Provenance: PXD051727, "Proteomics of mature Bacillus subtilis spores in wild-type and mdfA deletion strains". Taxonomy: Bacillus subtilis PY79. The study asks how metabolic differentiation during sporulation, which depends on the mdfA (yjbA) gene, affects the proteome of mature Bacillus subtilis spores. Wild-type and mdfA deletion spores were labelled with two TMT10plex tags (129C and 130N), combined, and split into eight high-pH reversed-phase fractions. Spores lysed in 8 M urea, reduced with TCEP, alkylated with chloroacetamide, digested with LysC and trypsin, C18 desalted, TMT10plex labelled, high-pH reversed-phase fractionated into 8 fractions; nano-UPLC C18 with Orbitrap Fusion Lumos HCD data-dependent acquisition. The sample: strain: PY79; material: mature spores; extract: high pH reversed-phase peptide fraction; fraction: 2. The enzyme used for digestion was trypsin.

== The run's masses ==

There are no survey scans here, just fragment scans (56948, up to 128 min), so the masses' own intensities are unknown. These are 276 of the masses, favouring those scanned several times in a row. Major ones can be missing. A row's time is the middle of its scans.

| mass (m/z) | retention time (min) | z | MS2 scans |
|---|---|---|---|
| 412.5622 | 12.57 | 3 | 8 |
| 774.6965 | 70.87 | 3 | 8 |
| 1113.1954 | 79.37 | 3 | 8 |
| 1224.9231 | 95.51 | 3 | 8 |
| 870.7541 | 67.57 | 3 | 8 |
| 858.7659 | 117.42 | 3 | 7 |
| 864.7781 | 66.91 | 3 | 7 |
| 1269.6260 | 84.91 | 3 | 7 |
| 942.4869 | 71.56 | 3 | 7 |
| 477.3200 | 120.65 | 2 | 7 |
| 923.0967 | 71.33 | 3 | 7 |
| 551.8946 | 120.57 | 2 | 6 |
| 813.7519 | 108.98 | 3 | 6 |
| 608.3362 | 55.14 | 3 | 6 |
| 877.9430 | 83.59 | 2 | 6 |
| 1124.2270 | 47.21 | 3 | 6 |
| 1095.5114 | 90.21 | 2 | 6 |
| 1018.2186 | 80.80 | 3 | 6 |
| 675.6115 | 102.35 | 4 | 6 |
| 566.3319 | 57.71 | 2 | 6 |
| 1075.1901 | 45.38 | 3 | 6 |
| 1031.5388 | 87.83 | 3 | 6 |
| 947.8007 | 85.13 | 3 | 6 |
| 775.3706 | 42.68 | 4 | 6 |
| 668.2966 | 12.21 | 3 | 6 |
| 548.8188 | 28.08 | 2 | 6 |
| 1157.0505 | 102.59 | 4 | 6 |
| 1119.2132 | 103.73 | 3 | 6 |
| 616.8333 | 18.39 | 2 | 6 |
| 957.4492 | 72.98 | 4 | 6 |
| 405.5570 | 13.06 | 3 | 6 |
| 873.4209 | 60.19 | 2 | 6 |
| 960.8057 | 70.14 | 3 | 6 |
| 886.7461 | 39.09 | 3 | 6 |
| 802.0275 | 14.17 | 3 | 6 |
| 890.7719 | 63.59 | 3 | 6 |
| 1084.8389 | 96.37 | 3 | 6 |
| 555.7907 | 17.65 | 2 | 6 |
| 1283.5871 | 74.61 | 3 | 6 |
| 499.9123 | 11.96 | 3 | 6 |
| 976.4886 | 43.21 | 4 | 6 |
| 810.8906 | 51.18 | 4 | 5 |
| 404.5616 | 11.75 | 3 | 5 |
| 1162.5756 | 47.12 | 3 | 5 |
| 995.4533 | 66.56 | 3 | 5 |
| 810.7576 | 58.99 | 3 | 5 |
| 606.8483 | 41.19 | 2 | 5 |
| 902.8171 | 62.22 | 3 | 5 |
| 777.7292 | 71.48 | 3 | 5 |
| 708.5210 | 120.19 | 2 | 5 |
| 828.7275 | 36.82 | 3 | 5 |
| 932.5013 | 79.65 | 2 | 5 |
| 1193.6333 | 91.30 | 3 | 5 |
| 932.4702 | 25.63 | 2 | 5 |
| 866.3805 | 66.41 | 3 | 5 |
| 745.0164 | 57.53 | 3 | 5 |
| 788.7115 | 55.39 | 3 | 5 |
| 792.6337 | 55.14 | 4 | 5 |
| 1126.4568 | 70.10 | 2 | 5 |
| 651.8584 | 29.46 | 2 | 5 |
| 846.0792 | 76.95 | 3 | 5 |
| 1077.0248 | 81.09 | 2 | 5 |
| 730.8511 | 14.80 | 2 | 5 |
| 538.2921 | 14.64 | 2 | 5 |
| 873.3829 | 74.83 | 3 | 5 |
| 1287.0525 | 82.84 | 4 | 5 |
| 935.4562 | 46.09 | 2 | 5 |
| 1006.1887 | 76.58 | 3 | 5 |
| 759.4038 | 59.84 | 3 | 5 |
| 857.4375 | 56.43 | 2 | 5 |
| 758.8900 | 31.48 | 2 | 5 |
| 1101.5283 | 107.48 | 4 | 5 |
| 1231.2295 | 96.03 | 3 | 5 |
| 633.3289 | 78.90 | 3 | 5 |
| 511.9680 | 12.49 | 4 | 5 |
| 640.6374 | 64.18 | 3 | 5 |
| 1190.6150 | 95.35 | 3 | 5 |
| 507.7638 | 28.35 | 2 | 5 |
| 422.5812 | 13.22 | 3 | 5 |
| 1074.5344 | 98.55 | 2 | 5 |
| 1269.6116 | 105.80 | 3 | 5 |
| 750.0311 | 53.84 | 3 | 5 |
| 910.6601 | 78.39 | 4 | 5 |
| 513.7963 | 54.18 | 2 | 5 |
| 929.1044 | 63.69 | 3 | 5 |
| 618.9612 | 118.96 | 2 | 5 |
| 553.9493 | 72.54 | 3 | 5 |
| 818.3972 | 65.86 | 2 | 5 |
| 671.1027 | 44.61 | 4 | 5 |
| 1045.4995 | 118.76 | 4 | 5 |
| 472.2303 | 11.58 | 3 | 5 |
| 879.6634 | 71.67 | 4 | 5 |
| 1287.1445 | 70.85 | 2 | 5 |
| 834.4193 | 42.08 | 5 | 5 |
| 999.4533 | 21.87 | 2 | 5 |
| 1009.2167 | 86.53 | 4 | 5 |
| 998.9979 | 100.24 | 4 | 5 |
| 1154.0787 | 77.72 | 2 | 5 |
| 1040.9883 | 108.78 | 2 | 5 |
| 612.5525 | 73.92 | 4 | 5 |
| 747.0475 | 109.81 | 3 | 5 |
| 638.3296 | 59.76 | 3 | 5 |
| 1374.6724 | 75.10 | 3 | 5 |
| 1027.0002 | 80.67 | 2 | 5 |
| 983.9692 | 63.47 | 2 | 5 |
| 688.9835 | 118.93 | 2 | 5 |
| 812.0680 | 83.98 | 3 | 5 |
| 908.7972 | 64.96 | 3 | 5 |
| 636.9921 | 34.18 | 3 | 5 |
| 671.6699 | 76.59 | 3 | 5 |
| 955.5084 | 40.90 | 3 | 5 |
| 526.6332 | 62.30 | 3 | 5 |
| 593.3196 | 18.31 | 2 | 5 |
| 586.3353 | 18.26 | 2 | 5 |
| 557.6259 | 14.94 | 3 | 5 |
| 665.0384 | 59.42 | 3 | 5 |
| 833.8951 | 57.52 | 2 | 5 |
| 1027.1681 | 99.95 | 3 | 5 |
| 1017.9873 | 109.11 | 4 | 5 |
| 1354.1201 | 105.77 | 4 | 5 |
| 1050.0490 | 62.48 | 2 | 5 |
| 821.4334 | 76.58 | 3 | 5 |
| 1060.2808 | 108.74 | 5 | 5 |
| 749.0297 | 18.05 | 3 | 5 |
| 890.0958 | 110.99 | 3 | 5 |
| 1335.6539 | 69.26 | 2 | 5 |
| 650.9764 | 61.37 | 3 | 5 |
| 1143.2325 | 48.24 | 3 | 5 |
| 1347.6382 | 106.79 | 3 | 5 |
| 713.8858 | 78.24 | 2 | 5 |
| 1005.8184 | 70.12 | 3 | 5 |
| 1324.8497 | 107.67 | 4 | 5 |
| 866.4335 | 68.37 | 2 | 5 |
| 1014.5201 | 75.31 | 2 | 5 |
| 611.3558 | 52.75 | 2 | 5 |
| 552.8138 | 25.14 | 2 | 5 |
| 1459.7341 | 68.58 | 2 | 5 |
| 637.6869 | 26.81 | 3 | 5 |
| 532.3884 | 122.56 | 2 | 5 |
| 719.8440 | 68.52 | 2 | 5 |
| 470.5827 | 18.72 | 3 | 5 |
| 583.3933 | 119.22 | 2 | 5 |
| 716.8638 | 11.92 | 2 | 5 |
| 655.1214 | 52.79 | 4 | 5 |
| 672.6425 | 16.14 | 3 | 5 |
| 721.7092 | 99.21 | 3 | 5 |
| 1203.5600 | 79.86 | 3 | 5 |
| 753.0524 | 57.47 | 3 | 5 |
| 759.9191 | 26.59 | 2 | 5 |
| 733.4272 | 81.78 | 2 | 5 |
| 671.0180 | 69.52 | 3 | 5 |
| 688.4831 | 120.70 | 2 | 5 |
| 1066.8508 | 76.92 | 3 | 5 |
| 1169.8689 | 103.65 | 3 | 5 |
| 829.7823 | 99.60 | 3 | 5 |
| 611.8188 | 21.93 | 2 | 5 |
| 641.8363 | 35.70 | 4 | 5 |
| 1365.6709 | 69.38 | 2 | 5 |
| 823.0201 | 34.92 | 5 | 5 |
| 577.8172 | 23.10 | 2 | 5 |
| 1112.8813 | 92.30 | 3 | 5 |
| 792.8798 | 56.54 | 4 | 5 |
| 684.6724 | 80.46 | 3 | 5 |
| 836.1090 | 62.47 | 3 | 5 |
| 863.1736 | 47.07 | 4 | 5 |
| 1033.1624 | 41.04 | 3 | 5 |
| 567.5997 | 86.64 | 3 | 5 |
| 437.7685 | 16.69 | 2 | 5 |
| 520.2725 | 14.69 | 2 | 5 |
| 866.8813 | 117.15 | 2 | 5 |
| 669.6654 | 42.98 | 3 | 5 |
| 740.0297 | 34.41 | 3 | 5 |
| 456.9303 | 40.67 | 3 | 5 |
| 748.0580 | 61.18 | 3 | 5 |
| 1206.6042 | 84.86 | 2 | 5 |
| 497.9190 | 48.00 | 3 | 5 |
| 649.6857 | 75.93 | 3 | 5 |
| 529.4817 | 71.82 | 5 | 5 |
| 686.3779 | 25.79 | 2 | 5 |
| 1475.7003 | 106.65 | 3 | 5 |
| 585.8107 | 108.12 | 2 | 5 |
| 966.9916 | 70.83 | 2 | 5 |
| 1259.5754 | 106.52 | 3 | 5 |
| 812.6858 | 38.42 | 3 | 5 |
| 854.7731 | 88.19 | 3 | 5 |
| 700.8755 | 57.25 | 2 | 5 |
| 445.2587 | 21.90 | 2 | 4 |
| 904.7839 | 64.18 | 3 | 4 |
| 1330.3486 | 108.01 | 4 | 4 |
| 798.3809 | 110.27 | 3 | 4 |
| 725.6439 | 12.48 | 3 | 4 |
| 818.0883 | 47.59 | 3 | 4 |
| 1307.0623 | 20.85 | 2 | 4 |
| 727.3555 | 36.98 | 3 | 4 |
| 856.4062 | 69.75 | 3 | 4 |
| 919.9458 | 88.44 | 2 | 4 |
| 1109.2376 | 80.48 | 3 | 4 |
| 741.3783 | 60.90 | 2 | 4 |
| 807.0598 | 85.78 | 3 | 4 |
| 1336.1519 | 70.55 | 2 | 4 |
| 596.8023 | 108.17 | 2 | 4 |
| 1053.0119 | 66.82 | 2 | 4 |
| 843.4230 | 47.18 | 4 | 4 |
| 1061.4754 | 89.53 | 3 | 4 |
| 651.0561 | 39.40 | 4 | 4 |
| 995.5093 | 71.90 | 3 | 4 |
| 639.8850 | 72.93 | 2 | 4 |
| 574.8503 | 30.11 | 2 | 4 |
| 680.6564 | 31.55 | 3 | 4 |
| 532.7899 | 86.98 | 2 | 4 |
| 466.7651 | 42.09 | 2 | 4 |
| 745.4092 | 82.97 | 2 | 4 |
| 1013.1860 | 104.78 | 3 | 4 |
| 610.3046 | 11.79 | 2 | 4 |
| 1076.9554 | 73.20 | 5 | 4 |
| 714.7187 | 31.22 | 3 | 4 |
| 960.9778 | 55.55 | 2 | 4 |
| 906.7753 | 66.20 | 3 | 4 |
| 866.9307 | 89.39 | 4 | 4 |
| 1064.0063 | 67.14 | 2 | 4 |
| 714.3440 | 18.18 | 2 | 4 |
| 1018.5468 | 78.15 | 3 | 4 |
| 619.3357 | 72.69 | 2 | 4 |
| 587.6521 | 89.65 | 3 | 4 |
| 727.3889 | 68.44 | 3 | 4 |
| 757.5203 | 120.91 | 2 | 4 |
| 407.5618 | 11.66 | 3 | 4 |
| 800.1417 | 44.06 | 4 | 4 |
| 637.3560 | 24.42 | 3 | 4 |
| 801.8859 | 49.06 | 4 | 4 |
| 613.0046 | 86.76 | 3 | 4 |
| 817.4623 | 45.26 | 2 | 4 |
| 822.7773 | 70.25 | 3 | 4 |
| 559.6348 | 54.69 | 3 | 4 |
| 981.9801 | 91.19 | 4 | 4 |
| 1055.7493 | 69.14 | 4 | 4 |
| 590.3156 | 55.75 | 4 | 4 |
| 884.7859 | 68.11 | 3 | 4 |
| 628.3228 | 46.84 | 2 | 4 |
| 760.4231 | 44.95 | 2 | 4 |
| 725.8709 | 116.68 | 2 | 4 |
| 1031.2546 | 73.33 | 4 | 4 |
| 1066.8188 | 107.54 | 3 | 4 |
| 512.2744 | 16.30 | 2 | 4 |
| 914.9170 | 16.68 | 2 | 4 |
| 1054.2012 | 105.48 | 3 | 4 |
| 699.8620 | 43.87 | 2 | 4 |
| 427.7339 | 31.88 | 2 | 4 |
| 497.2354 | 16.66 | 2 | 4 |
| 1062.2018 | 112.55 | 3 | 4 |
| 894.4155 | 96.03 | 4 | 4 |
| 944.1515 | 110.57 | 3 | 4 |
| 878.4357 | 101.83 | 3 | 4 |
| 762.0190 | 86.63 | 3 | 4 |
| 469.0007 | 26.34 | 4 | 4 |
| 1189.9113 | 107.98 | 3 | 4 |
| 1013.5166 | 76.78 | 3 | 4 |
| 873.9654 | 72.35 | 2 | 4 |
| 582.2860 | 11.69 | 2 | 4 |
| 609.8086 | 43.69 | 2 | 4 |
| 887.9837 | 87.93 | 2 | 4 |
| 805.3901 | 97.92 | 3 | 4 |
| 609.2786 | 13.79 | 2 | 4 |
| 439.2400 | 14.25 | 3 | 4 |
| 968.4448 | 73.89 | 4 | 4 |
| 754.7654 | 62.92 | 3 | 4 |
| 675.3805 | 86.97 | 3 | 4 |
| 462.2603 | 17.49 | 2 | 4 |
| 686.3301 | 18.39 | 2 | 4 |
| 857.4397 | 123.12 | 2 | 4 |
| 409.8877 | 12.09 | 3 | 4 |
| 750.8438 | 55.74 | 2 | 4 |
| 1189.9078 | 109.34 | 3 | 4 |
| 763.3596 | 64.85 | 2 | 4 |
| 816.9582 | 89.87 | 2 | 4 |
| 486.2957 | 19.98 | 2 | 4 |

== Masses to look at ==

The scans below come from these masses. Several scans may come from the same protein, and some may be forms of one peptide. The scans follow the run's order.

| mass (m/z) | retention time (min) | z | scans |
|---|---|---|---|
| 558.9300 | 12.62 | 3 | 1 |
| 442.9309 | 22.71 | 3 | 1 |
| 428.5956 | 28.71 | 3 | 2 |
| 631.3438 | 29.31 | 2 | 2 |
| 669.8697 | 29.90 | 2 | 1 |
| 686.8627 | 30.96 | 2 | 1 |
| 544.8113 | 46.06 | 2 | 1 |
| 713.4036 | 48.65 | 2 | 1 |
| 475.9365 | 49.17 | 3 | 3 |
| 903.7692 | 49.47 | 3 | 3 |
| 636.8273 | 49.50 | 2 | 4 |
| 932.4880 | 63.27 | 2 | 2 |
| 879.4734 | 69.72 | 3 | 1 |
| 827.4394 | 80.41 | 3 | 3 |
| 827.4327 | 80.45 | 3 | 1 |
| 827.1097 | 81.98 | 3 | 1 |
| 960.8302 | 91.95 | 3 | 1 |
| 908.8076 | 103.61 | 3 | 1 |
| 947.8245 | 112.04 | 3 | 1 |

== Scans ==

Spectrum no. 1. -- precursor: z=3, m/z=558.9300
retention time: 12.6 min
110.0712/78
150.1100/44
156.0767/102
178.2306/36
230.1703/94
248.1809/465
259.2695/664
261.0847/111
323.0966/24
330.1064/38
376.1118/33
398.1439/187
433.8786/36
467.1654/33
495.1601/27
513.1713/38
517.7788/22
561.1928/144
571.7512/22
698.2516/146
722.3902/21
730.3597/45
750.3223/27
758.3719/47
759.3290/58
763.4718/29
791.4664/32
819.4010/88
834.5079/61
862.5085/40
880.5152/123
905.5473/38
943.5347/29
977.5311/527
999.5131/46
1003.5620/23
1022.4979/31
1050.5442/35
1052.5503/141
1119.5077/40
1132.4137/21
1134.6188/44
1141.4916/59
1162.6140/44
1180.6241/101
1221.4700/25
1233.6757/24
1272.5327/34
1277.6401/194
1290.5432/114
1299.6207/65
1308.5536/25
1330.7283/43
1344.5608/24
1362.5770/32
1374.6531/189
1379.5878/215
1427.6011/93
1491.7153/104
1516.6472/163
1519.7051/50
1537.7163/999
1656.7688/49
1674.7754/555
Ions assigned: none
Peptide: unidentified

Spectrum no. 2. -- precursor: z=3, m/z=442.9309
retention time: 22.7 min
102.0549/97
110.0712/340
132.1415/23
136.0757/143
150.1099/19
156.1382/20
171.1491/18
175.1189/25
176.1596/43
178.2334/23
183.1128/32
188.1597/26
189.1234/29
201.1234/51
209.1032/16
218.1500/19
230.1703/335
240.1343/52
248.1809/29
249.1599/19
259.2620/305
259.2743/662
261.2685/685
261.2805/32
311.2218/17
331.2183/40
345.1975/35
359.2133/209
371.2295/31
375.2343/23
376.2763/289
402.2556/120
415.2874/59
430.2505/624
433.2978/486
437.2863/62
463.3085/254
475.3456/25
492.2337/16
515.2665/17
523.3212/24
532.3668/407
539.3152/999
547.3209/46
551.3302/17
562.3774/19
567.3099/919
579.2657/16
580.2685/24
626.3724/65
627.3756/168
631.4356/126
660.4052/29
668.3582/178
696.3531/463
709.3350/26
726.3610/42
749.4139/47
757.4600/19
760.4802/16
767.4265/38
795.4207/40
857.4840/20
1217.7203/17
Ions assigned: 102.0549 is imm(E), 110.0712 is imm(H), 209.1032 is internal AH, 230.1703 is cleaved tag, 331.2183 is a1, 359.2133 is b1, 376.2763 is y1, 402.2556 is a2, 415.2874 is y2-18, 430.2505 is b2, 433.2978 is y2, 532.3668 is y3, 539.3152 is a3, 567.3099 is b3, 631.4356 is y4, 668.3582 is a4, 696.3531 is b4, 760.4802 is y5, 767.4265 is a5, 795.4207 is b5
Peptide: [+229.1629]-EAHEVVGK[+229.1629], probability 0.99
Protein: Argininosuccinate lyase (argH, O34858)

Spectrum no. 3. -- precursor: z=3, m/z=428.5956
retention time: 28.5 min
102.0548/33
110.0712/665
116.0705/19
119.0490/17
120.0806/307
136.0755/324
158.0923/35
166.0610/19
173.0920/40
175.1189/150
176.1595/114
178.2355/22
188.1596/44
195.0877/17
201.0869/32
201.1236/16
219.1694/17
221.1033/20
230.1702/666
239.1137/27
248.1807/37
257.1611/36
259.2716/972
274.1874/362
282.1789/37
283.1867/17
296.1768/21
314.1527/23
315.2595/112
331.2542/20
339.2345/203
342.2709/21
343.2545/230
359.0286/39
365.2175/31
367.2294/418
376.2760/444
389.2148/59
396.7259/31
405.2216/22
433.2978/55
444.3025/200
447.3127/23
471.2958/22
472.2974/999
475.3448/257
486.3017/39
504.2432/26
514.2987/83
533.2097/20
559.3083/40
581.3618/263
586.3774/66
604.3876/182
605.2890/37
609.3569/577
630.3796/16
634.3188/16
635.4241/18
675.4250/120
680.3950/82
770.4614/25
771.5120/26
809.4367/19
Ions assigned: 102.0548 is imm(E), 110.0712 is imm(H), 173.0920 is internal AE-28, 201.0869 is internal AE, 230.1702 is cleaved tag, 296.1768 is b3-18^2+, 315.2595 is a1, 343.2545 is b1, 376.2760 is y1, 405.2216 is b5^2+, 444.3025 is a2, 472.2974 is b2, 475.3448 is y2, 581.3618 is a3, 586.3774 is y3-18, 604.3876 is y3, 609.3569 is b3, 675.4250 is y4, 680.3950 is b4, 809.4367 is b5
Peptide: [+229.1629]-IEHAEVK[+229.1629], probability 0.99
Protein: Uncharacterized acyl--CoA ligase YtcI (ytcI, C0SPB0)

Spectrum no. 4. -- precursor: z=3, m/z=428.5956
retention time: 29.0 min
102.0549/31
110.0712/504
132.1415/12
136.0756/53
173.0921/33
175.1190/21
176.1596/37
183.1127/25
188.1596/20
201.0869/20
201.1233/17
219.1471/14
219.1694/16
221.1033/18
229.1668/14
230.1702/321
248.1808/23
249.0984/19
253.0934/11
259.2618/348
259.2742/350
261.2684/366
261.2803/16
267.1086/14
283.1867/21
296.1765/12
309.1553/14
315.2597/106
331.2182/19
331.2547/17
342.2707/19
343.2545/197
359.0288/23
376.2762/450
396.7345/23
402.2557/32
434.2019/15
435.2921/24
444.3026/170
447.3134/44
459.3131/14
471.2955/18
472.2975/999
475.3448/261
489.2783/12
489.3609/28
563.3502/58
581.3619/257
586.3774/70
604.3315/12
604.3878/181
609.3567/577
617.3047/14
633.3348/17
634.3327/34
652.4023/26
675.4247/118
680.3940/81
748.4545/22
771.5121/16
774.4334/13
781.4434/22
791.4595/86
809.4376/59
Same precursor as scan 3. The peaks in common include that scan's b2, b3, b4, b5, y1, y2, y3 and y4.
Ions assigned: 102.0549 is imm(E), 110.0712 is imm(H), 173.0921 is internal AE-28, 201.0869 is internal AE, 230.1702 is cleaved tag, 249.0984 is internal EH-18, 267.1086 is internal EH, 296.1765 is b3-18^2+, 315.2597 is a1, 343.2545 is b1, 376.2762 is y1, 444.3026 is a2, 472.2975 is b2, 475.3448 is y2, 581.3619 is a3, 586.3774 is y3-18, 604.3878 is y3, 609.3567 is b3, 652.4023 is a4, 675.4247 is y4, 680.3940 is b4, 781.4434 is a5, 809.4376 is b5
Peptide: [+229.1629]-IEHAEVK[+229.1629], probability 0.99
Protein: Uncharacterized acyl--CoA ligase YtcI (ytcI, C0SPB0)

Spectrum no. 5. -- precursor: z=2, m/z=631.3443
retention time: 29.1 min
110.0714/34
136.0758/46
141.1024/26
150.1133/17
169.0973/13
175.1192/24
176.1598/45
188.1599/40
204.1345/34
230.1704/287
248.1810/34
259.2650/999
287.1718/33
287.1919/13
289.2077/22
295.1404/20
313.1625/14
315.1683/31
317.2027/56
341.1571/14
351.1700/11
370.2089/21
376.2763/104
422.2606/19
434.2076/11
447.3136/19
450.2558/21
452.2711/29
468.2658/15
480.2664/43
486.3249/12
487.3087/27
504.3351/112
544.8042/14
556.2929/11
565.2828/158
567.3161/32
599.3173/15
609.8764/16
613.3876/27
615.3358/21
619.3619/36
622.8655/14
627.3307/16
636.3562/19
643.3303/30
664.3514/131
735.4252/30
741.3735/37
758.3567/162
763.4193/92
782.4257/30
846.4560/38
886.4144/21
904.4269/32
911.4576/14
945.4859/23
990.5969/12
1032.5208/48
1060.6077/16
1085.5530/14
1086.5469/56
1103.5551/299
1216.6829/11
Ions assigned: 136.0758 is imm(Y), 230.1704 is cleaved tag, 289.2077 is a1, 317.2027 is b1, 376.2763 is y1, 452.2711 is a2, 480.2664 is b2, 627.3307 is b3, 782.4257 is y5, 886.4144 is b6, 945.4859 is y6
Peptide: [+229.1629]-SYFSDGK[+229.1629], probability 0.30; else [+229.1629]-SYGEGYK[+229.1629], probability 0.10; else something else, probability 0.60

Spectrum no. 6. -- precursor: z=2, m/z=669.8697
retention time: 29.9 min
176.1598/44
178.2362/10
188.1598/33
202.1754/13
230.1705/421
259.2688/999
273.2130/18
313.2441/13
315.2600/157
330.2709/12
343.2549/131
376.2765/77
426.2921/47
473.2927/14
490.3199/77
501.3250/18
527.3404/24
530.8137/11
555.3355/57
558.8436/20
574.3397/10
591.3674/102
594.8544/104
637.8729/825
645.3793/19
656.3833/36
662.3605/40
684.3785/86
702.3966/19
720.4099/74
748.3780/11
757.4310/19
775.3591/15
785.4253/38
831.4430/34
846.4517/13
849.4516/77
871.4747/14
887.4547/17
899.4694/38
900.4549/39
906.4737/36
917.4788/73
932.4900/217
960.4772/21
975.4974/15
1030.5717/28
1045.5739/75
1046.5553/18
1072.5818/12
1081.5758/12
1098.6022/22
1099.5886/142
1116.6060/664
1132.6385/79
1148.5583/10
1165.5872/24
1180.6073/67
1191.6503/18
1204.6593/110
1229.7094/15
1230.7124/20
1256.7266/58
Ions assigned: 230.1705 is cleaved tag, 315.2600 is a1, 343.2549 is b1, 376.2765 is y1, 426.2921 is b2-64, 473.2927 is y2-17, 490.3199 is y2, 555.3355 is b3-64, 574.3397 is y3-17, 591.3674 is y3, 637.8729 is p-64^2+, 684.3785 is b4-64, 702.3966 is y4-18, 720.4099 is y4, 748.3780 is b4, 785.4253 is b5-64, 831.4430 is y5-18, 849.4516 is y5, 899.4694 is b6-64, 932.4900 is y6-64
Peptide: [+229.1629]-LM[+15.9949]EETNK[+229.1629], probability 0.90
Protein: Uncharacterized acyl--CoA ligase YtcI (ytcI, C0SPB0)

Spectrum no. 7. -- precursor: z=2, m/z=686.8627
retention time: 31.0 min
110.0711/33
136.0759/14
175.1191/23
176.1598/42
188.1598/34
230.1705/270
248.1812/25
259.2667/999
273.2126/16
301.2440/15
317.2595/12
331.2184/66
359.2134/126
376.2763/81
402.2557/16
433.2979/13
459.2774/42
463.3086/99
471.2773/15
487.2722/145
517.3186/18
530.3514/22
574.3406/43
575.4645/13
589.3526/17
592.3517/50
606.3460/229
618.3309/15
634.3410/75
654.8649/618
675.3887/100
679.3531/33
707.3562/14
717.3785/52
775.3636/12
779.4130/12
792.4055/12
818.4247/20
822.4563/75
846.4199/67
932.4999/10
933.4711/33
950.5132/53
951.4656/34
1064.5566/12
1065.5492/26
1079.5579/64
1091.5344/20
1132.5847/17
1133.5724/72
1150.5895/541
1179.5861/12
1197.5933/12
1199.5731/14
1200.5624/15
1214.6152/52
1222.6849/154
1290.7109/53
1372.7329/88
Ions assigned: 230.1705 is cleaved tag, 331.2184 is a1, 359.2134 is b1, 376.2763 is y1, 459.2774 is a2, 463.3086 is y2, 487.2722 is b2, 574.3406 is y3-18, 592.3517 is y3, 606.3460 is a3, 634.3410 is b3, 654.8649 is p-64^2+, 675.3887 is y4-64, 717.3785 is b4-64, 822.4563 is y5-64, 846.4199 is b5-64, 950.5132 is y6-64
Peptide: [+229.1629]-EQFM[+15.9949]ESK[+229.1629], probability 0.99
Protein: Uncharacterized protein YhzB (yhzB, O31588)

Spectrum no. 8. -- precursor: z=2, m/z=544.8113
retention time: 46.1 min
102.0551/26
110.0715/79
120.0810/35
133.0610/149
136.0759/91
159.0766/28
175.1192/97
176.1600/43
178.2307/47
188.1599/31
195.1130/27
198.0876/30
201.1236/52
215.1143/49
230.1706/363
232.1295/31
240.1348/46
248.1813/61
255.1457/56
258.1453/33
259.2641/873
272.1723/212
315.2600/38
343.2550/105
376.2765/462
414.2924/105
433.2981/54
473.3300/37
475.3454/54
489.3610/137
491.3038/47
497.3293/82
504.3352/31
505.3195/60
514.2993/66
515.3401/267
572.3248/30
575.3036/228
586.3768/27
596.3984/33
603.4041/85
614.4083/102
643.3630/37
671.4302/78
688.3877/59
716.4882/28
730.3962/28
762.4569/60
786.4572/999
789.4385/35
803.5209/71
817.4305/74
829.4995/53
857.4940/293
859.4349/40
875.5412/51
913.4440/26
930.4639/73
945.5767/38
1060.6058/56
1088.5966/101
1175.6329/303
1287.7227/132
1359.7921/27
Ions assigned: 133.0610 is y1, 230.1706 is cleaved tag, 232.1295 is y2, 240.1348 is internal TVG-18, 258.1453 is internal TVG, 315.2600 is a1, 343.2550 is b1, 414.2924 is b2, 497.3293 is b3-18, 515.3401 is b3, 596.3984 is b4-18, 614.4083 is b4, 671.4302 is b5, 786.4572 is b6, 829.4995 is a7, 857.4940 is b7
Peptide: [+229.1629]-IATVGDAVN, probability 0.99
Protein: Acyl carrier protein (acpA, P80643)

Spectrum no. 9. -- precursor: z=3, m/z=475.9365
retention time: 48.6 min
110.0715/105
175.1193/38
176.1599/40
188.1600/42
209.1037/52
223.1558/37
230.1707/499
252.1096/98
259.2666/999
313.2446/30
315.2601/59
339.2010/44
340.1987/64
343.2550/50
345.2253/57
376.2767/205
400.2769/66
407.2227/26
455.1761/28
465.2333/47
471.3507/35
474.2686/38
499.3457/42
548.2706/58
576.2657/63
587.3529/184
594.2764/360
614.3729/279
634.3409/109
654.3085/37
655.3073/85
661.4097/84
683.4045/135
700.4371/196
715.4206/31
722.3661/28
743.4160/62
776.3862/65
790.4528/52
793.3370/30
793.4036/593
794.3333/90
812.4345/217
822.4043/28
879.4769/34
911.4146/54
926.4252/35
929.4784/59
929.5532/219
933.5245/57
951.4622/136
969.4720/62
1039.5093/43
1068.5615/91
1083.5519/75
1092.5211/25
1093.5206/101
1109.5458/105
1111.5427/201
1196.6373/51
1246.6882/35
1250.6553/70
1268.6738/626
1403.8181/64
Ions assigned: 230.1707 is cleaved tag, 315.2601 is a1, 343.2550 is b1, 376.2767 is y1, 400.2769 is b2, 471.3507 is a3, 499.3457 is b3, 614.3729 is b4, 661.4097 is y4, 812.4345 is y5, 951.4622 is b7, 1083.5519 is y8
Peptide: [+229.1629]-LGVDEADVK[+229.1629] + a sodium ion in place of a proton (+21.982 Da) (site open), probability 0.90
Protein: Acyl carrier protein (acpA, P80643)

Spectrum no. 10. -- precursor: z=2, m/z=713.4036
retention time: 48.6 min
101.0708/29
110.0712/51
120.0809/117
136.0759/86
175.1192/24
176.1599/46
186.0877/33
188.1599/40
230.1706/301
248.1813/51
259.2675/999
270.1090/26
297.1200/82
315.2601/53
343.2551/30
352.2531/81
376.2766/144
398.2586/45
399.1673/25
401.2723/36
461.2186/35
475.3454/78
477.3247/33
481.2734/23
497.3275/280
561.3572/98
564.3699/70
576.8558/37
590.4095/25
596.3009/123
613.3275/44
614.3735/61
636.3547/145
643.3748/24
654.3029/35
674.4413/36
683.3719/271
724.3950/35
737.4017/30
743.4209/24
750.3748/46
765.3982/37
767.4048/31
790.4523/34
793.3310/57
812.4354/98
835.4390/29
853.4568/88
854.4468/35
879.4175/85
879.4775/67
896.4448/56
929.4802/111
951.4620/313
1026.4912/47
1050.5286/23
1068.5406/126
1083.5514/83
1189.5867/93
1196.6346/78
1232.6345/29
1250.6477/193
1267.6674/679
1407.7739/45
Ions assigned: 230.1706 is cleaved tag, 315.2601 is a1, 343.2551 is b1, 376.2766 is y1, 475.3454 is y2, 614.3735 is b4, 737.4017 is a5, 765.3982 is b5, 812.4354 is y5, 951.4620 is b7, 1050.5286 is b8, 1083.5514 is y8
Peptide: [+229.1629]-LGVDEADVK[+229.1629] and a sodium ion in place of a proton (+21.982 Da), position not fixed by the fragments, probability 0.40; else something else, probability 0.60
Protein: Acyl carrier protein (acpA, P80643), if the peptide is right

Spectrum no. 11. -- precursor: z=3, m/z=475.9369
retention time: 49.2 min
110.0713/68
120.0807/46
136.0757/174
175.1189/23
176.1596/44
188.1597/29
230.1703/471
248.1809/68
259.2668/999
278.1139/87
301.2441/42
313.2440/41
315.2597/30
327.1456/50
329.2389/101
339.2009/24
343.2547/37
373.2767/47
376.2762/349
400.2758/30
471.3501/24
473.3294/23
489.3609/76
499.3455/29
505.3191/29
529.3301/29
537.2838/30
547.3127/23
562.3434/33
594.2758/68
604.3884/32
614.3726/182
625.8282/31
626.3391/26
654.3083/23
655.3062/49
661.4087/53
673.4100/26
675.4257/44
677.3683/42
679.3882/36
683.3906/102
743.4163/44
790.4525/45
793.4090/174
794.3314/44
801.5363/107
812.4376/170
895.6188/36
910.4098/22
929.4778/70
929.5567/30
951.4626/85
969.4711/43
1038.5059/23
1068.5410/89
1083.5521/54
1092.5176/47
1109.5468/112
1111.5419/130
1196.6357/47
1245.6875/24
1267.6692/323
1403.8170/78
The same precursor as scan 9. A modification may sit on another residue here, which would move the fragments between the two sites. The peaks in common include scan 9's b1, b2, b3, b4, b7, y1, y5 and y8.
Ions assigned: 230.1703 is cleaved tag, 315.2597 is a1, 343.2547 is b1, 376.2762 is y1, 400.2758 is b2, 471.3501 is a3, 499.3455 is b3, 614.3726 is b4, 683.3906 is y4, 743.4163 is b5, 812.4376 is y5, 951.4626 is b7, 1083.5521 is y8
Peptide: [+229.1629]-LGVDEADVK[+229.1629], carrying a sodium ion in place of a proton (+21.982 Da) at an undetermined site, probability 0.90
Protein: Acyl carrier protein (acpA, P80643)

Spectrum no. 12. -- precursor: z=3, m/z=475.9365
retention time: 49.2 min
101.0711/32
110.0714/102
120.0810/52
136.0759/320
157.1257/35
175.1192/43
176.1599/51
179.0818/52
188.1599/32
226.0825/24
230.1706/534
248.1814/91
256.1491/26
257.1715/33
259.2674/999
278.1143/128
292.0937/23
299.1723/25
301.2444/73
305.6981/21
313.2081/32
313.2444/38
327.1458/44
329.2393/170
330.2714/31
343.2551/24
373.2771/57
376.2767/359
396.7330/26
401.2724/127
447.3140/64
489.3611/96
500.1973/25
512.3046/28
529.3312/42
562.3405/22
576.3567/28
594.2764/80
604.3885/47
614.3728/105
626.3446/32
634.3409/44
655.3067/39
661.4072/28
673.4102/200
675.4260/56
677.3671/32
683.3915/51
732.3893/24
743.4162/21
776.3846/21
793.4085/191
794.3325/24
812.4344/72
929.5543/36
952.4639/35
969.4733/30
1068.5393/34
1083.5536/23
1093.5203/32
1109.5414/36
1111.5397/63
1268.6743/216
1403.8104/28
Ions assigned: 230.1706 is cleaved tag, 343.2551 is b1, 376.2767 is y1, 614.3728 is b4, 683.3915 is y4, 743.4162 is b5, 812.4344 is y5, 1083.5536 is y8
Peptide: [+229.1629]-LGVDEADVK[+229.1629] with a sodium ion in place of a proton (+21.982 Da) (unlocalised), probability 0.40; else something else, probability 0.60
Protein: Acyl carrier protein (acpA, P80643), if the peptide is right

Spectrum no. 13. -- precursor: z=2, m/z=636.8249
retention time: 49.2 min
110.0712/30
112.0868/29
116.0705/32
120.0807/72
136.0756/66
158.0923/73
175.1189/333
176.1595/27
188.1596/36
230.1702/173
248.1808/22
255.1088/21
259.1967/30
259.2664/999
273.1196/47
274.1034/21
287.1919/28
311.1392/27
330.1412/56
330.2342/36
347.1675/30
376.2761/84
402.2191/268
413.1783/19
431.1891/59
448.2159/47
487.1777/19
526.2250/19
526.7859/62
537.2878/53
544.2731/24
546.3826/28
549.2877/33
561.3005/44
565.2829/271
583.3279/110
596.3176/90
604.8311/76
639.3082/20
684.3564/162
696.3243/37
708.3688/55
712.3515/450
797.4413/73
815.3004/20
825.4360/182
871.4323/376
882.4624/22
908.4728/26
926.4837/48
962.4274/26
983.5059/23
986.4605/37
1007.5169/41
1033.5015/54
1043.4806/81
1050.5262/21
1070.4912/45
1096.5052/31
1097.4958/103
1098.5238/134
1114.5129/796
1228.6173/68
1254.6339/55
Ions assigned: 112.0868 is imm(R-17), 120.0807 is imm(F), 136.0756 is imm(Y), 158.0923 is y1-17, 175.1189 is y1, 230.1702 is cleaved tag, 259.1967 is a1, 273.1196 is y2-17, 274.1034 is internal TGD, 287.1919 is b1, 311.1392 is internal YF, 330.1412 is y3-17, 347.1675 is y3, 402.2191 is b2, 431.1891 is y4-17, 448.2159 is y4, 537.2878 is a3, 544.2731 is y5-17, 561.3005 is y5, 565.2829 is b3, 684.3564 is a4, 708.3688 is y6, 712.3515 is b4, 797.4413 is a5, 825.4360 is b5, 871.4323 is y7, 908.4728 is b6-18, 926.4837 is b6, 983.5059 is b7, 986.4605 is y8, 1098.5238 is b8
Peptide: [+229.1629]-GDYFLTGDR, probability 0.99
Protein: Uncharacterized acyl--CoA ligase YtcI (ytcI, C0SPB0)

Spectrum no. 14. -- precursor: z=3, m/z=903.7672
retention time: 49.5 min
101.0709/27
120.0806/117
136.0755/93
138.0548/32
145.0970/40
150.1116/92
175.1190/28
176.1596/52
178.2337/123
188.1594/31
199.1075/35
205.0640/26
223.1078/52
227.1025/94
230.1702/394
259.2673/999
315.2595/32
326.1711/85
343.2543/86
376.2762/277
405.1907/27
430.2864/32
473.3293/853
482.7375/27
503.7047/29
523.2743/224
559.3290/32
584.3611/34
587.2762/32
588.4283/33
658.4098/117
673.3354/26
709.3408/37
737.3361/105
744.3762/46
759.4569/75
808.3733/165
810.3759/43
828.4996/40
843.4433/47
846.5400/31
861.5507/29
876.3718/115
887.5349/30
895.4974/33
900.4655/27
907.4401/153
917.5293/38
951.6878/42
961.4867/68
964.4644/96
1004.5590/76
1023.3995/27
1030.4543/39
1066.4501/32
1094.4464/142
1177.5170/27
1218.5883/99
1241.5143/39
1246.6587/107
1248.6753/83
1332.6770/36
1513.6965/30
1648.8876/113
Ions assigned: 101.0709 is imm(Q), 120.0806 is imm(F), 136.0755 is imm(Y), 145.0970 is a2, 230.1702 is cleaved tag, 376.2762 is y1, 473.3293 is y2, 584.3611 is y3-17, 658.4098 is y4, 759.4569 is y5, 876.3718 is b8, 917.5293 is y7, 1004.5590 is y8, 1023.3995 is b9, 1066.4501 is a10, 1094.4464 is b10, 1177.5170 is b11-64, 1241.5143 is b11
Peptide: TADTTRDDM[+15.9949]AFLSYTSGTTGQPK[+229.1629], probability 0.90
Protein: Uncharacterized acyl--CoA ligase YtcI (ytcI, C0SPB0)

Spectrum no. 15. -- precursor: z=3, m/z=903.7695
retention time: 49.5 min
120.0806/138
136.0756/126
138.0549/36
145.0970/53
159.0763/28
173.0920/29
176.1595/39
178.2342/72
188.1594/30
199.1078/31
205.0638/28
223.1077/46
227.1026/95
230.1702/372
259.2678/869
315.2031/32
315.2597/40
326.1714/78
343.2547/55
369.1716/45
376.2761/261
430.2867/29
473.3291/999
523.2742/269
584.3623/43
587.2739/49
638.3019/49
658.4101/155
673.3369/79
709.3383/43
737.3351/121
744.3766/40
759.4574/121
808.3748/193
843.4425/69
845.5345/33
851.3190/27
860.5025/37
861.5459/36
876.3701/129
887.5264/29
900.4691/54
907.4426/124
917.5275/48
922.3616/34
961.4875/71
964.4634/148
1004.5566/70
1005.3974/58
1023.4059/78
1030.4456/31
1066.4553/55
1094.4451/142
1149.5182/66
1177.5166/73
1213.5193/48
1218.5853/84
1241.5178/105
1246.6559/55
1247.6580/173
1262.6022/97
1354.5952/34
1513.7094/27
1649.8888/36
The same precursor as scan 14 and at about the same time. Recurring here: scan 14's b10, b11, y1, y2, y4, y5, y7 and y8.
Ions assigned: 120.0806 is imm(F), 136.0756 is imm(Y), 145.0970 is a2, 173.0920 is b2, 230.1702 is cleaved tag, 376.2761 is y1, 473.3291 is y2, 584.3623 is y3-17, 658.4101 is y4, 759.4574 is y5, 860.5025 is y6, 876.3701 is b8, 917.5275 is y7, 1004.5566 is y8, 1005.3974 is b9-18, 1023.4059 is b9, 1030.4456 is b10-64, 1066.4553 is a10, 1094.4451 is b10, 1177.5166 is b11-64, 1213.5193 is a11, 1241.5178 is b11, 1354.5952 is b12
Peptide: TADTTRDDM[+15.9949]AFLSYTSGTTGQPK[+229.1629], probability 0.99
Protein: Uncharacterized acyl--CoA ligase YtcI (ytcI, C0SPB0)

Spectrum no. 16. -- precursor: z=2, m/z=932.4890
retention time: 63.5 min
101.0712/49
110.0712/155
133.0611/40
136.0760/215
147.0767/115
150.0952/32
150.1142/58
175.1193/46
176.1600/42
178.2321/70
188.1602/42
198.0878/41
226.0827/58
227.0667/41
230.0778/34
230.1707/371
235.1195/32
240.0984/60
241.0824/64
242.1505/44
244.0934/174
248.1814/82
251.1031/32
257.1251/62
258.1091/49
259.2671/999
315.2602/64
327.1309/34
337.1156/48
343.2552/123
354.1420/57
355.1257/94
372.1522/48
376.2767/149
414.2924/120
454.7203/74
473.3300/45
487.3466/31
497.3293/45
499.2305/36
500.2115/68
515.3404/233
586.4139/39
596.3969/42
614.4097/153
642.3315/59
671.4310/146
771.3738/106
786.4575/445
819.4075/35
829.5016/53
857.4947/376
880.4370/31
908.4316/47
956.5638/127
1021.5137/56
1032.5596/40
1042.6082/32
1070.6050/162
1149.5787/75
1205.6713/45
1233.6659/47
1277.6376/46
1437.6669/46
Ions assigned: 101.0712 is imm(Q), 136.0760 is imm(Y), 147.0767 is y1, 230.1707 is cleaved tag, 242.1505 is internal IQ, 244.0934 is internal GDA, 257.1251 is y2-18, 258.1091 is y2-17, 315.2602 is a1, 343.2552 is b1, 372.1522 is y3-17, 414.2924 is b2, 487.3466 is a3, 497.3293 is b3-18, 499.2305 is y4-18, 500.2115 is y4-17, 515.3404 is b3, 586.4139 is a4, 596.3969 is b4-18, 614.4097 is b4, 671.4310 is b5, 786.4575 is b6, 829.5016 is a7, 857.4947 is b7, 956.5638 is b8, 1042.6082 is a9, 1070.6050 is b9, 1205.6713 is a10, 1233.6659 is b10
Peptide: [+229.1629]-IATVGDAVNYIQNQQ with an M+1 precursor, probability 0.70; else [+229.1629]-IATVGDAVNYIQ[+0.9840]NQQ, probability 0.05; else something else, probability 0.25
Protein: Acyl carrier protein (acpA, P80643), if the peptide is right

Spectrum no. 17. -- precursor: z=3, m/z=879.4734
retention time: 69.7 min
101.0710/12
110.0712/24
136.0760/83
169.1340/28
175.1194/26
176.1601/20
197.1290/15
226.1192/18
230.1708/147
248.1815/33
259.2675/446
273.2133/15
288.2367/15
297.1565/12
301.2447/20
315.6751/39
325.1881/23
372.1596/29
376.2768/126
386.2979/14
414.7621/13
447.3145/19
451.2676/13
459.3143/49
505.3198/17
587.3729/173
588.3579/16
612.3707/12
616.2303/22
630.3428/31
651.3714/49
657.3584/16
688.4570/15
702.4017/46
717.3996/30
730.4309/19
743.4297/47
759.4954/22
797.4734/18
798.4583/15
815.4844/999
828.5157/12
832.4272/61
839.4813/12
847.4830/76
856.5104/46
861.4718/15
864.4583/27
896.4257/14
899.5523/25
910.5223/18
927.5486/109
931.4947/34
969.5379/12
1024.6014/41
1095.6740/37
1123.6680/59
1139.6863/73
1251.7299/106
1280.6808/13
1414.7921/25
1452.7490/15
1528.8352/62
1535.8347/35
Ions assigned: 101.0710 is imm(Q), 136.0760 is imm(Y), 230.1708 is cleaved tag, 315.6751 is b3^2+, 325.1881 is internal PVQ, 376.2768 is y1, 505.3198 is y2, 588.3579 is y3-64, 630.3428 is b3, 717.3996 is y4-64, 743.4297 is b4, 828.5157 is a5, 832.4272 is y5-64, 839.4813 is b5-17, 856.5104 is b5, 896.4257 is y5, 899.5523 is a6, 910.5223 is b6-17, 927.5486 is b6, 931.4947 is y6-64, 1024.6014 is b7, 1095.6740 is a8, 1123.6680 is b8, 1251.7299 is b9, 1414.7921 is b10, 1528.8352 is b11
Peptide: [+229.1629]-REDLIAPVQYNLVN[+0.9840]EM[+15.9949]EK[+229.1629], probability 0.95
Protein: Uncharacterized acyl--CoA ligase YtcI (ytcI, C0SPB0)

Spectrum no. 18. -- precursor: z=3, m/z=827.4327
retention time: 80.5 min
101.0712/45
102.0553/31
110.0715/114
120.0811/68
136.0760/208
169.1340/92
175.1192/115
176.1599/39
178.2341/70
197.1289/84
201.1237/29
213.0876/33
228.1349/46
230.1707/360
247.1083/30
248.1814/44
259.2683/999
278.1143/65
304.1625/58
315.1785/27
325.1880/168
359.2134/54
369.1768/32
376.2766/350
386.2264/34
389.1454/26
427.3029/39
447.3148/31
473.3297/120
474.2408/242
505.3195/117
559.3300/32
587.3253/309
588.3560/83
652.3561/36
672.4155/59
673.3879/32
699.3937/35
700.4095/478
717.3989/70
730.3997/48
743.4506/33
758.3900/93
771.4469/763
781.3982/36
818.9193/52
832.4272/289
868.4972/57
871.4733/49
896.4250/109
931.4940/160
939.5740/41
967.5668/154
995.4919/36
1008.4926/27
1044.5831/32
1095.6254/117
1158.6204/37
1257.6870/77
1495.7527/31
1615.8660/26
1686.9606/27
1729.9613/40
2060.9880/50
Compared with scan 17, this peptide measures about 156.12 Da lighter. Recurring here: that scan's y1, y2 and y5. Shifted by that mass: that scan's b7 to 868.4972 (b6 here), b8 to 967.5668 (b7 here), b9 to 1095.6254 (b8 here).
Ions assigned: 101.0712 is imm(Q), 102.0553 is imm(E), 136.0760 is imm(Y), 169.1340 is internal PV-28, 197.1289 is internal PV, 228.1349 is internal VQ, 230.1707 is cleaved tag, 278.1143 is internal YN, 325.1880 is internal PVQ, 359.2134 is b1, 376.2766 is y1, 474.2408 is b2, 505.3195 is y2, 559.3300 is a3, 587.3253 is b3, 588.3560 is y3-64, 652.3561 is y3, 672.4155 is a4, 700.4095 is b4, 717.3989 is y4-64, 743.4506 is a5, 771.4469 is b5, 781.3982 is y4, 832.4272 is y5-64, 868.4972 is b6, 896.4250 is y5, 931.4940 is y6-64, 939.5740 is a7, 967.5668 is b7, 995.4919 is y6, 1044.5831 is y7-64, 1095.6254 is b8, 1158.6204 is y8-64
Peptide: [+229.1629]-EDLIAPVQYNLVN[+0.9840]EM[+15.9949]EK[+229.1629], probability 0.90
Protein: Uncharacterized acyl--CoA ligase YtcI (ytcI, C0SPB0)

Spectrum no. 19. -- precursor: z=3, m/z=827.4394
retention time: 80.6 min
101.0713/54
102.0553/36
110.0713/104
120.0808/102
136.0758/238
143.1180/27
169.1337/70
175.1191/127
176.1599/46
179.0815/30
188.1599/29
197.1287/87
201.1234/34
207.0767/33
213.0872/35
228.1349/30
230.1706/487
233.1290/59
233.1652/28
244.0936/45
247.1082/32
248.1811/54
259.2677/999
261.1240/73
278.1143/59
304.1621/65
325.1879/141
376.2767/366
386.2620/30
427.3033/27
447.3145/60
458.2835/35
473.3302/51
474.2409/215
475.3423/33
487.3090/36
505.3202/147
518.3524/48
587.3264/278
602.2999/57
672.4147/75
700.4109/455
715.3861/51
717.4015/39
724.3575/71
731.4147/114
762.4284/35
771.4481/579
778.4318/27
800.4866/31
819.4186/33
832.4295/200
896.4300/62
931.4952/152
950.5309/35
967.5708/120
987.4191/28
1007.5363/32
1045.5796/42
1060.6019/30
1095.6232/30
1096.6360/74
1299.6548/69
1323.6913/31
Same precursor as scan 18 and at about the same time. The peaks in common include scan 18's b3, b4, b5, b7, b8, y1, y2 and y5.
Ions assigned: 101.0713 is imm(Q), 102.0553 is imm(E), 136.0758 is imm(Y), 230.1706 is cleaved tag, 325.1879 is internal PVQ, 376.2767 is y1, 474.2409 is b2, 487.3090 is y2-18, 505.3202 is y2, 587.3264 is b3, 602.2999 is internal PVQYN, 672.4147 is a4, 700.4109 is b4, 717.4015 is y4-64, 771.4481 is b5, 832.4295 is y5-64, 896.4300 is y5, 931.4952 is y6-64, 967.5708 is b7, 1095.6232 is b8
Peptide: [+229.1629]-EDLIAPVQYNLVN[+0.9840]EM[+15.9949]EK[+229.1629], probability 0.85; else something else, probability 0.15
Protein: Uncharacterized acyl--CoA ligase YtcI (ytcI, C0SPB0)

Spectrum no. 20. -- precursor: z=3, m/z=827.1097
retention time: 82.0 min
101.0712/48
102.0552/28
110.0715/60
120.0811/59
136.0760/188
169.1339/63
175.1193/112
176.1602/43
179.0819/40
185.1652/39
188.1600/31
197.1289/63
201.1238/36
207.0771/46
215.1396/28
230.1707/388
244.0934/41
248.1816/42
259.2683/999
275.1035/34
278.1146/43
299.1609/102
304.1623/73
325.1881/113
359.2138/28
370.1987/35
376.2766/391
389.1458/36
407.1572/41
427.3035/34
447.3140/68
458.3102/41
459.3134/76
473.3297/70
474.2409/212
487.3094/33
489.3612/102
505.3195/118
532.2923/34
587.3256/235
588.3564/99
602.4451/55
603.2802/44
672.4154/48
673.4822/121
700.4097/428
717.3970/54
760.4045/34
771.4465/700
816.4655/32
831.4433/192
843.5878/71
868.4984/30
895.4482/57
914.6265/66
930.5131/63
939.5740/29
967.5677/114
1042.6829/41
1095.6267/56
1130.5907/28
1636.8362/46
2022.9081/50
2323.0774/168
Against scan 18, the neutral mass is about 0.97 Da lighter. Recurring here: that scan's b3, b4, b5, b6, b7, b8, y1 and y2. Shifted by that mass: that scan's y5 to 895.4482.
Ions assigned: 101.0712 is imm(Q), 102.0552 is imm(E), 136.0760 is imm(Y), 230.1707 is cleaved tag, 325.1881 is internal PVQ, 359.2138 is b1, 376.2766 is y1, 474.2409 is b2, 487.3094 is y2-18, 505.3195 is y2, 587.3256 is b3, 588.3564 is y3-64, 672.4154 is a4, 700.4097 is b4, 717.3970 is y4-64, 771.4465 is b5, 831.4433 is y5-64, 868.4984 is b6, 895.4482 is y5, 930.5131 is y6-64, 939.5740 is a7, 967.5677 is b7, 1095.6267 is b8
Peptide: [+229.1629]-EDLIAPVQYNLVNEM[+15.9949]EK[+229.1629], probability 0.99
Protein: Uncharacterized acyl--CoA ligase YtcI (ytcI, C0SPB0)

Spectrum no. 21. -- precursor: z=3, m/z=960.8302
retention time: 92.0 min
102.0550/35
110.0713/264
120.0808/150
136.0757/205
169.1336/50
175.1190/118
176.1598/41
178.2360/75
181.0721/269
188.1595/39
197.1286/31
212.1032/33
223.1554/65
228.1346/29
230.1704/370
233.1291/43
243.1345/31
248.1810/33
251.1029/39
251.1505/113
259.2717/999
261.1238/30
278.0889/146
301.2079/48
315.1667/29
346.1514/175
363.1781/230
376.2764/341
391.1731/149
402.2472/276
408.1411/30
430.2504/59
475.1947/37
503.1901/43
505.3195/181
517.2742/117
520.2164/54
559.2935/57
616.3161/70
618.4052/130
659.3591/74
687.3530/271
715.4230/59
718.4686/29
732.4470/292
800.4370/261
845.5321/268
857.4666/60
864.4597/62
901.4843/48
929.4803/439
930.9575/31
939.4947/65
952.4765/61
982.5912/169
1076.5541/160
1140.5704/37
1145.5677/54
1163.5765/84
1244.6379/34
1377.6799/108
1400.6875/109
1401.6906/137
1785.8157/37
Ions assigned: 102.0550 is imm(E), 110.0713 is imm(H), 120.0808 is imm(F), 136.0757 is imm(Y), 223.1554 is internal IH-28, 228.1346 is internal LN, 230.1704 is cleaved tag, 243.1345 is internal LE, 251.1505 is internal IH, 301.2079 is b1, 376.2764 is y1, 408.1411 is internal DYE, 430.2504 is b2, 505.3195 is y2, 559.2935 is b3, 616.3161 is b4, 618.4052 is y3, 659.3591 is a5, 687.3530 is b5, 715.4230 is y4-17, 732.4470 is y4, 800.4370 is b6, 845.5321 is y5, 901.4843 is a7, 929.4803 is b7, 982.5912 is y6, 1076.5541 is b8, 1145.5677 is b9-18, 1163.5765 is b9, 1244.6379 is b10-18, 1377.6799 is b11
Peptide: [+229.1629]-AEEGALEFSVDYEDIHLNIEK[+229.1629] with an M+1 precursor, probability 0.99
Protein: Argininosuccinate lyase (argH, O34858)

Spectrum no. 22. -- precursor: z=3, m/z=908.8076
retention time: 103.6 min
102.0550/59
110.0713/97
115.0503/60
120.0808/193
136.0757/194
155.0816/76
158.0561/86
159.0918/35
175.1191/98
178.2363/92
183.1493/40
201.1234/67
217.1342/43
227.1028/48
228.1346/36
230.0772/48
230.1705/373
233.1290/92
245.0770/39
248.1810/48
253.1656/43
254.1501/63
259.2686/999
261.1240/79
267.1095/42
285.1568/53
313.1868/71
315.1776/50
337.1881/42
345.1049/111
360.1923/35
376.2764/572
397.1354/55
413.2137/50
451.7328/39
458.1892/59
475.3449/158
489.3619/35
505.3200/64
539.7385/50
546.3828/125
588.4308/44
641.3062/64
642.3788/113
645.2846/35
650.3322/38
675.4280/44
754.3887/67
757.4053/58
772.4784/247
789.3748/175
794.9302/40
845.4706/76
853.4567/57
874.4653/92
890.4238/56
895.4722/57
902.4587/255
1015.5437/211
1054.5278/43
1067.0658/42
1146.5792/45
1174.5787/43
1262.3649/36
Ions assigned: 102.0550 is imm(E), 120.0808 is imm(F), 136.0757 is imm(Y), 230.0772 is b2, 230.1705 is cleaved tag, 345.1049 is b3, 376.2764 is y1, 458.1892 is b4, 475.3449 is y2, 588.4308 is y3
Peptide: NDDIIISSGYTIGPFEVEDALVK[+229.1629], probability 0.70; else something else, probability 0.30
Protein: Uncharacterized acyl--CoA ligase YtcI (ytcI, C0SPB0), if the peptide is right

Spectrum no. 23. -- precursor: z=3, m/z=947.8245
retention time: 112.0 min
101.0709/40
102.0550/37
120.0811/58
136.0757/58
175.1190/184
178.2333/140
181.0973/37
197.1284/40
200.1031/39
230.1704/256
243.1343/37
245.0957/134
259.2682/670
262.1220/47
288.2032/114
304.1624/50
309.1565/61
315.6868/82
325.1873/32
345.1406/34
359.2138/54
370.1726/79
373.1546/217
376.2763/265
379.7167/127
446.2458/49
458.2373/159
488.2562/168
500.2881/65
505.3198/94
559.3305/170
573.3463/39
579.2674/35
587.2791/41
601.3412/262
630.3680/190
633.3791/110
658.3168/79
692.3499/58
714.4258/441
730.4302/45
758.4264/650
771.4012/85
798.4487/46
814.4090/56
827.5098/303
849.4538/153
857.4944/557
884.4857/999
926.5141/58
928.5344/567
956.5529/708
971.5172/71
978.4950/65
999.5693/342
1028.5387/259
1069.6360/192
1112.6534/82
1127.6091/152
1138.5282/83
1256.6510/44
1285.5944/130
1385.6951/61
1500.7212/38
Ions assigned: none
Peptide: no confident match
Some peaks fit a peptide that may have been co-isolated: [+229.1629]-EEILLEIPM[+15.9949]QIFC[+57.0215]ESEQEK[+229.1629], 3+, precursor 947.15. Ions: 376.2763 is y1, 488.2562 is b2, 505.3198 is y2, 601.3412 is b3, 633.3791 is y3, 714.4258 is b4, 827.5098 is b5, 849.4538 is y5, 956.5529 is b6, 978.4950 is y6, 1069.6360 is b7, 1138.5282 is y7, 1285.5944 is y8

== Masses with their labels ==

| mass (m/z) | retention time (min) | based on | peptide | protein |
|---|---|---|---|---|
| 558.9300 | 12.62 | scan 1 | unknown | - |
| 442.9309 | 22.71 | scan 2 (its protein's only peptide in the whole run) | [+229.1629]-EAHEVVGK[+229.1629] | argH (rests on one peptide) |
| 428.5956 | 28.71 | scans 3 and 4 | [+229.1629]-IEHAEVK[+229.1629] | ytcI |
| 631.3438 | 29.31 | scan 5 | [+229.1629]-SYFSDGK[+229.1629] (only a guess) | - |
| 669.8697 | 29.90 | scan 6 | [+229.1629]-LM[+15.9949]EETNK[+229.1629] | ytcI |
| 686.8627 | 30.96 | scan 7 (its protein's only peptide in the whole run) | [+229.1629]-EQFM[+15.9949]ESK[+229.1629] | yhzB (rests on one peptide) |
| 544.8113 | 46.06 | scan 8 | [+229.1629]-IATVGDAVN | acpA |
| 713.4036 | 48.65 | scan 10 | [+229.1629]-LGVDEADVK[+229.1629] with a sodium ion in place of a proton (+21.982 Da); the site is not settled (only a guess) | acpA, if the peptide is right |
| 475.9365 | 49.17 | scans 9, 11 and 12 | [+229.1629]-LGVDEADVK[+229.1629] with a sodium ion in place of a proton (+21.982 Da); the site is not settled | acpA |
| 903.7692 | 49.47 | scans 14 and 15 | TADTTRDDM[+15.9949]AFLSYTSGTTGQPK[+229.1629] | ytcI |
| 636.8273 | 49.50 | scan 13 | [+229.1629]-GDYFLTGDR | ytcI |
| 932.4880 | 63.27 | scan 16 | [+229.1629]-IATVGDAVNYIQNQQ with an M+1 precursor (uncertain) | acpA, if the peptide is right |
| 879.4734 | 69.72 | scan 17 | [+229.1629]-REDLIAPVQYNLVN[+0.9840]EM[+15.9949]EK[+229.1629] | ytcI |
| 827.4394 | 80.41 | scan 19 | [+229.1629]-EDLIAPVQYNLVN[+0.9840]EM[+15.9949]EK[+229.1629] | ytcI |
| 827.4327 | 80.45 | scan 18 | [+229.1629]-EDLIAPVQYNLVN[+0.9840]EM[+15.9949]EK[+229.1629] | ytcI |
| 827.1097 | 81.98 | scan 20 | [+229.1629]-EDLIAPVQYNLVNEM[+15.9949]EK[+229.1629] | ytcI |
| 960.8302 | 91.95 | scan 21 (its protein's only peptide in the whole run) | [+229.1629]-AEEGALEFSVDYEDIHLNIEK[+229.1629] with an M+1 precursor | argH (rests on one peptide) |
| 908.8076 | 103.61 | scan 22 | NDDIIISSGYTIGPFEVEDALVK[+229.1629] (uncertain) | ytcI, if the peptide is right |
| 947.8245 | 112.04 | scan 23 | unknown | - |

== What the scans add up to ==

- Scans 2 and 21: 2 peptides of Argininosuccinate lyase (argH, O34858). These scans cover residues 70-90 and 383-390 of its 461 residues.
- Scans 3, 4, 6, 13, 14, 15, 17, 18, 19 and 20: 6 peptides of Uncharacterized acyl--CoA ligase YtcI (ytcI, C0SPB0). These scans cover residues 4-21, 48-54, 110-116, 164-186 and 394-402 of its 529 residues. Scan 22 may belong here too.
- Scans 8, 9 and 11: 2 peptides of Acyl carrier protein (acpA, P80643). These scans cover residues 16-24 and 63-71 of its 77 residues. Scans 10, 12 and 16 may belong here too.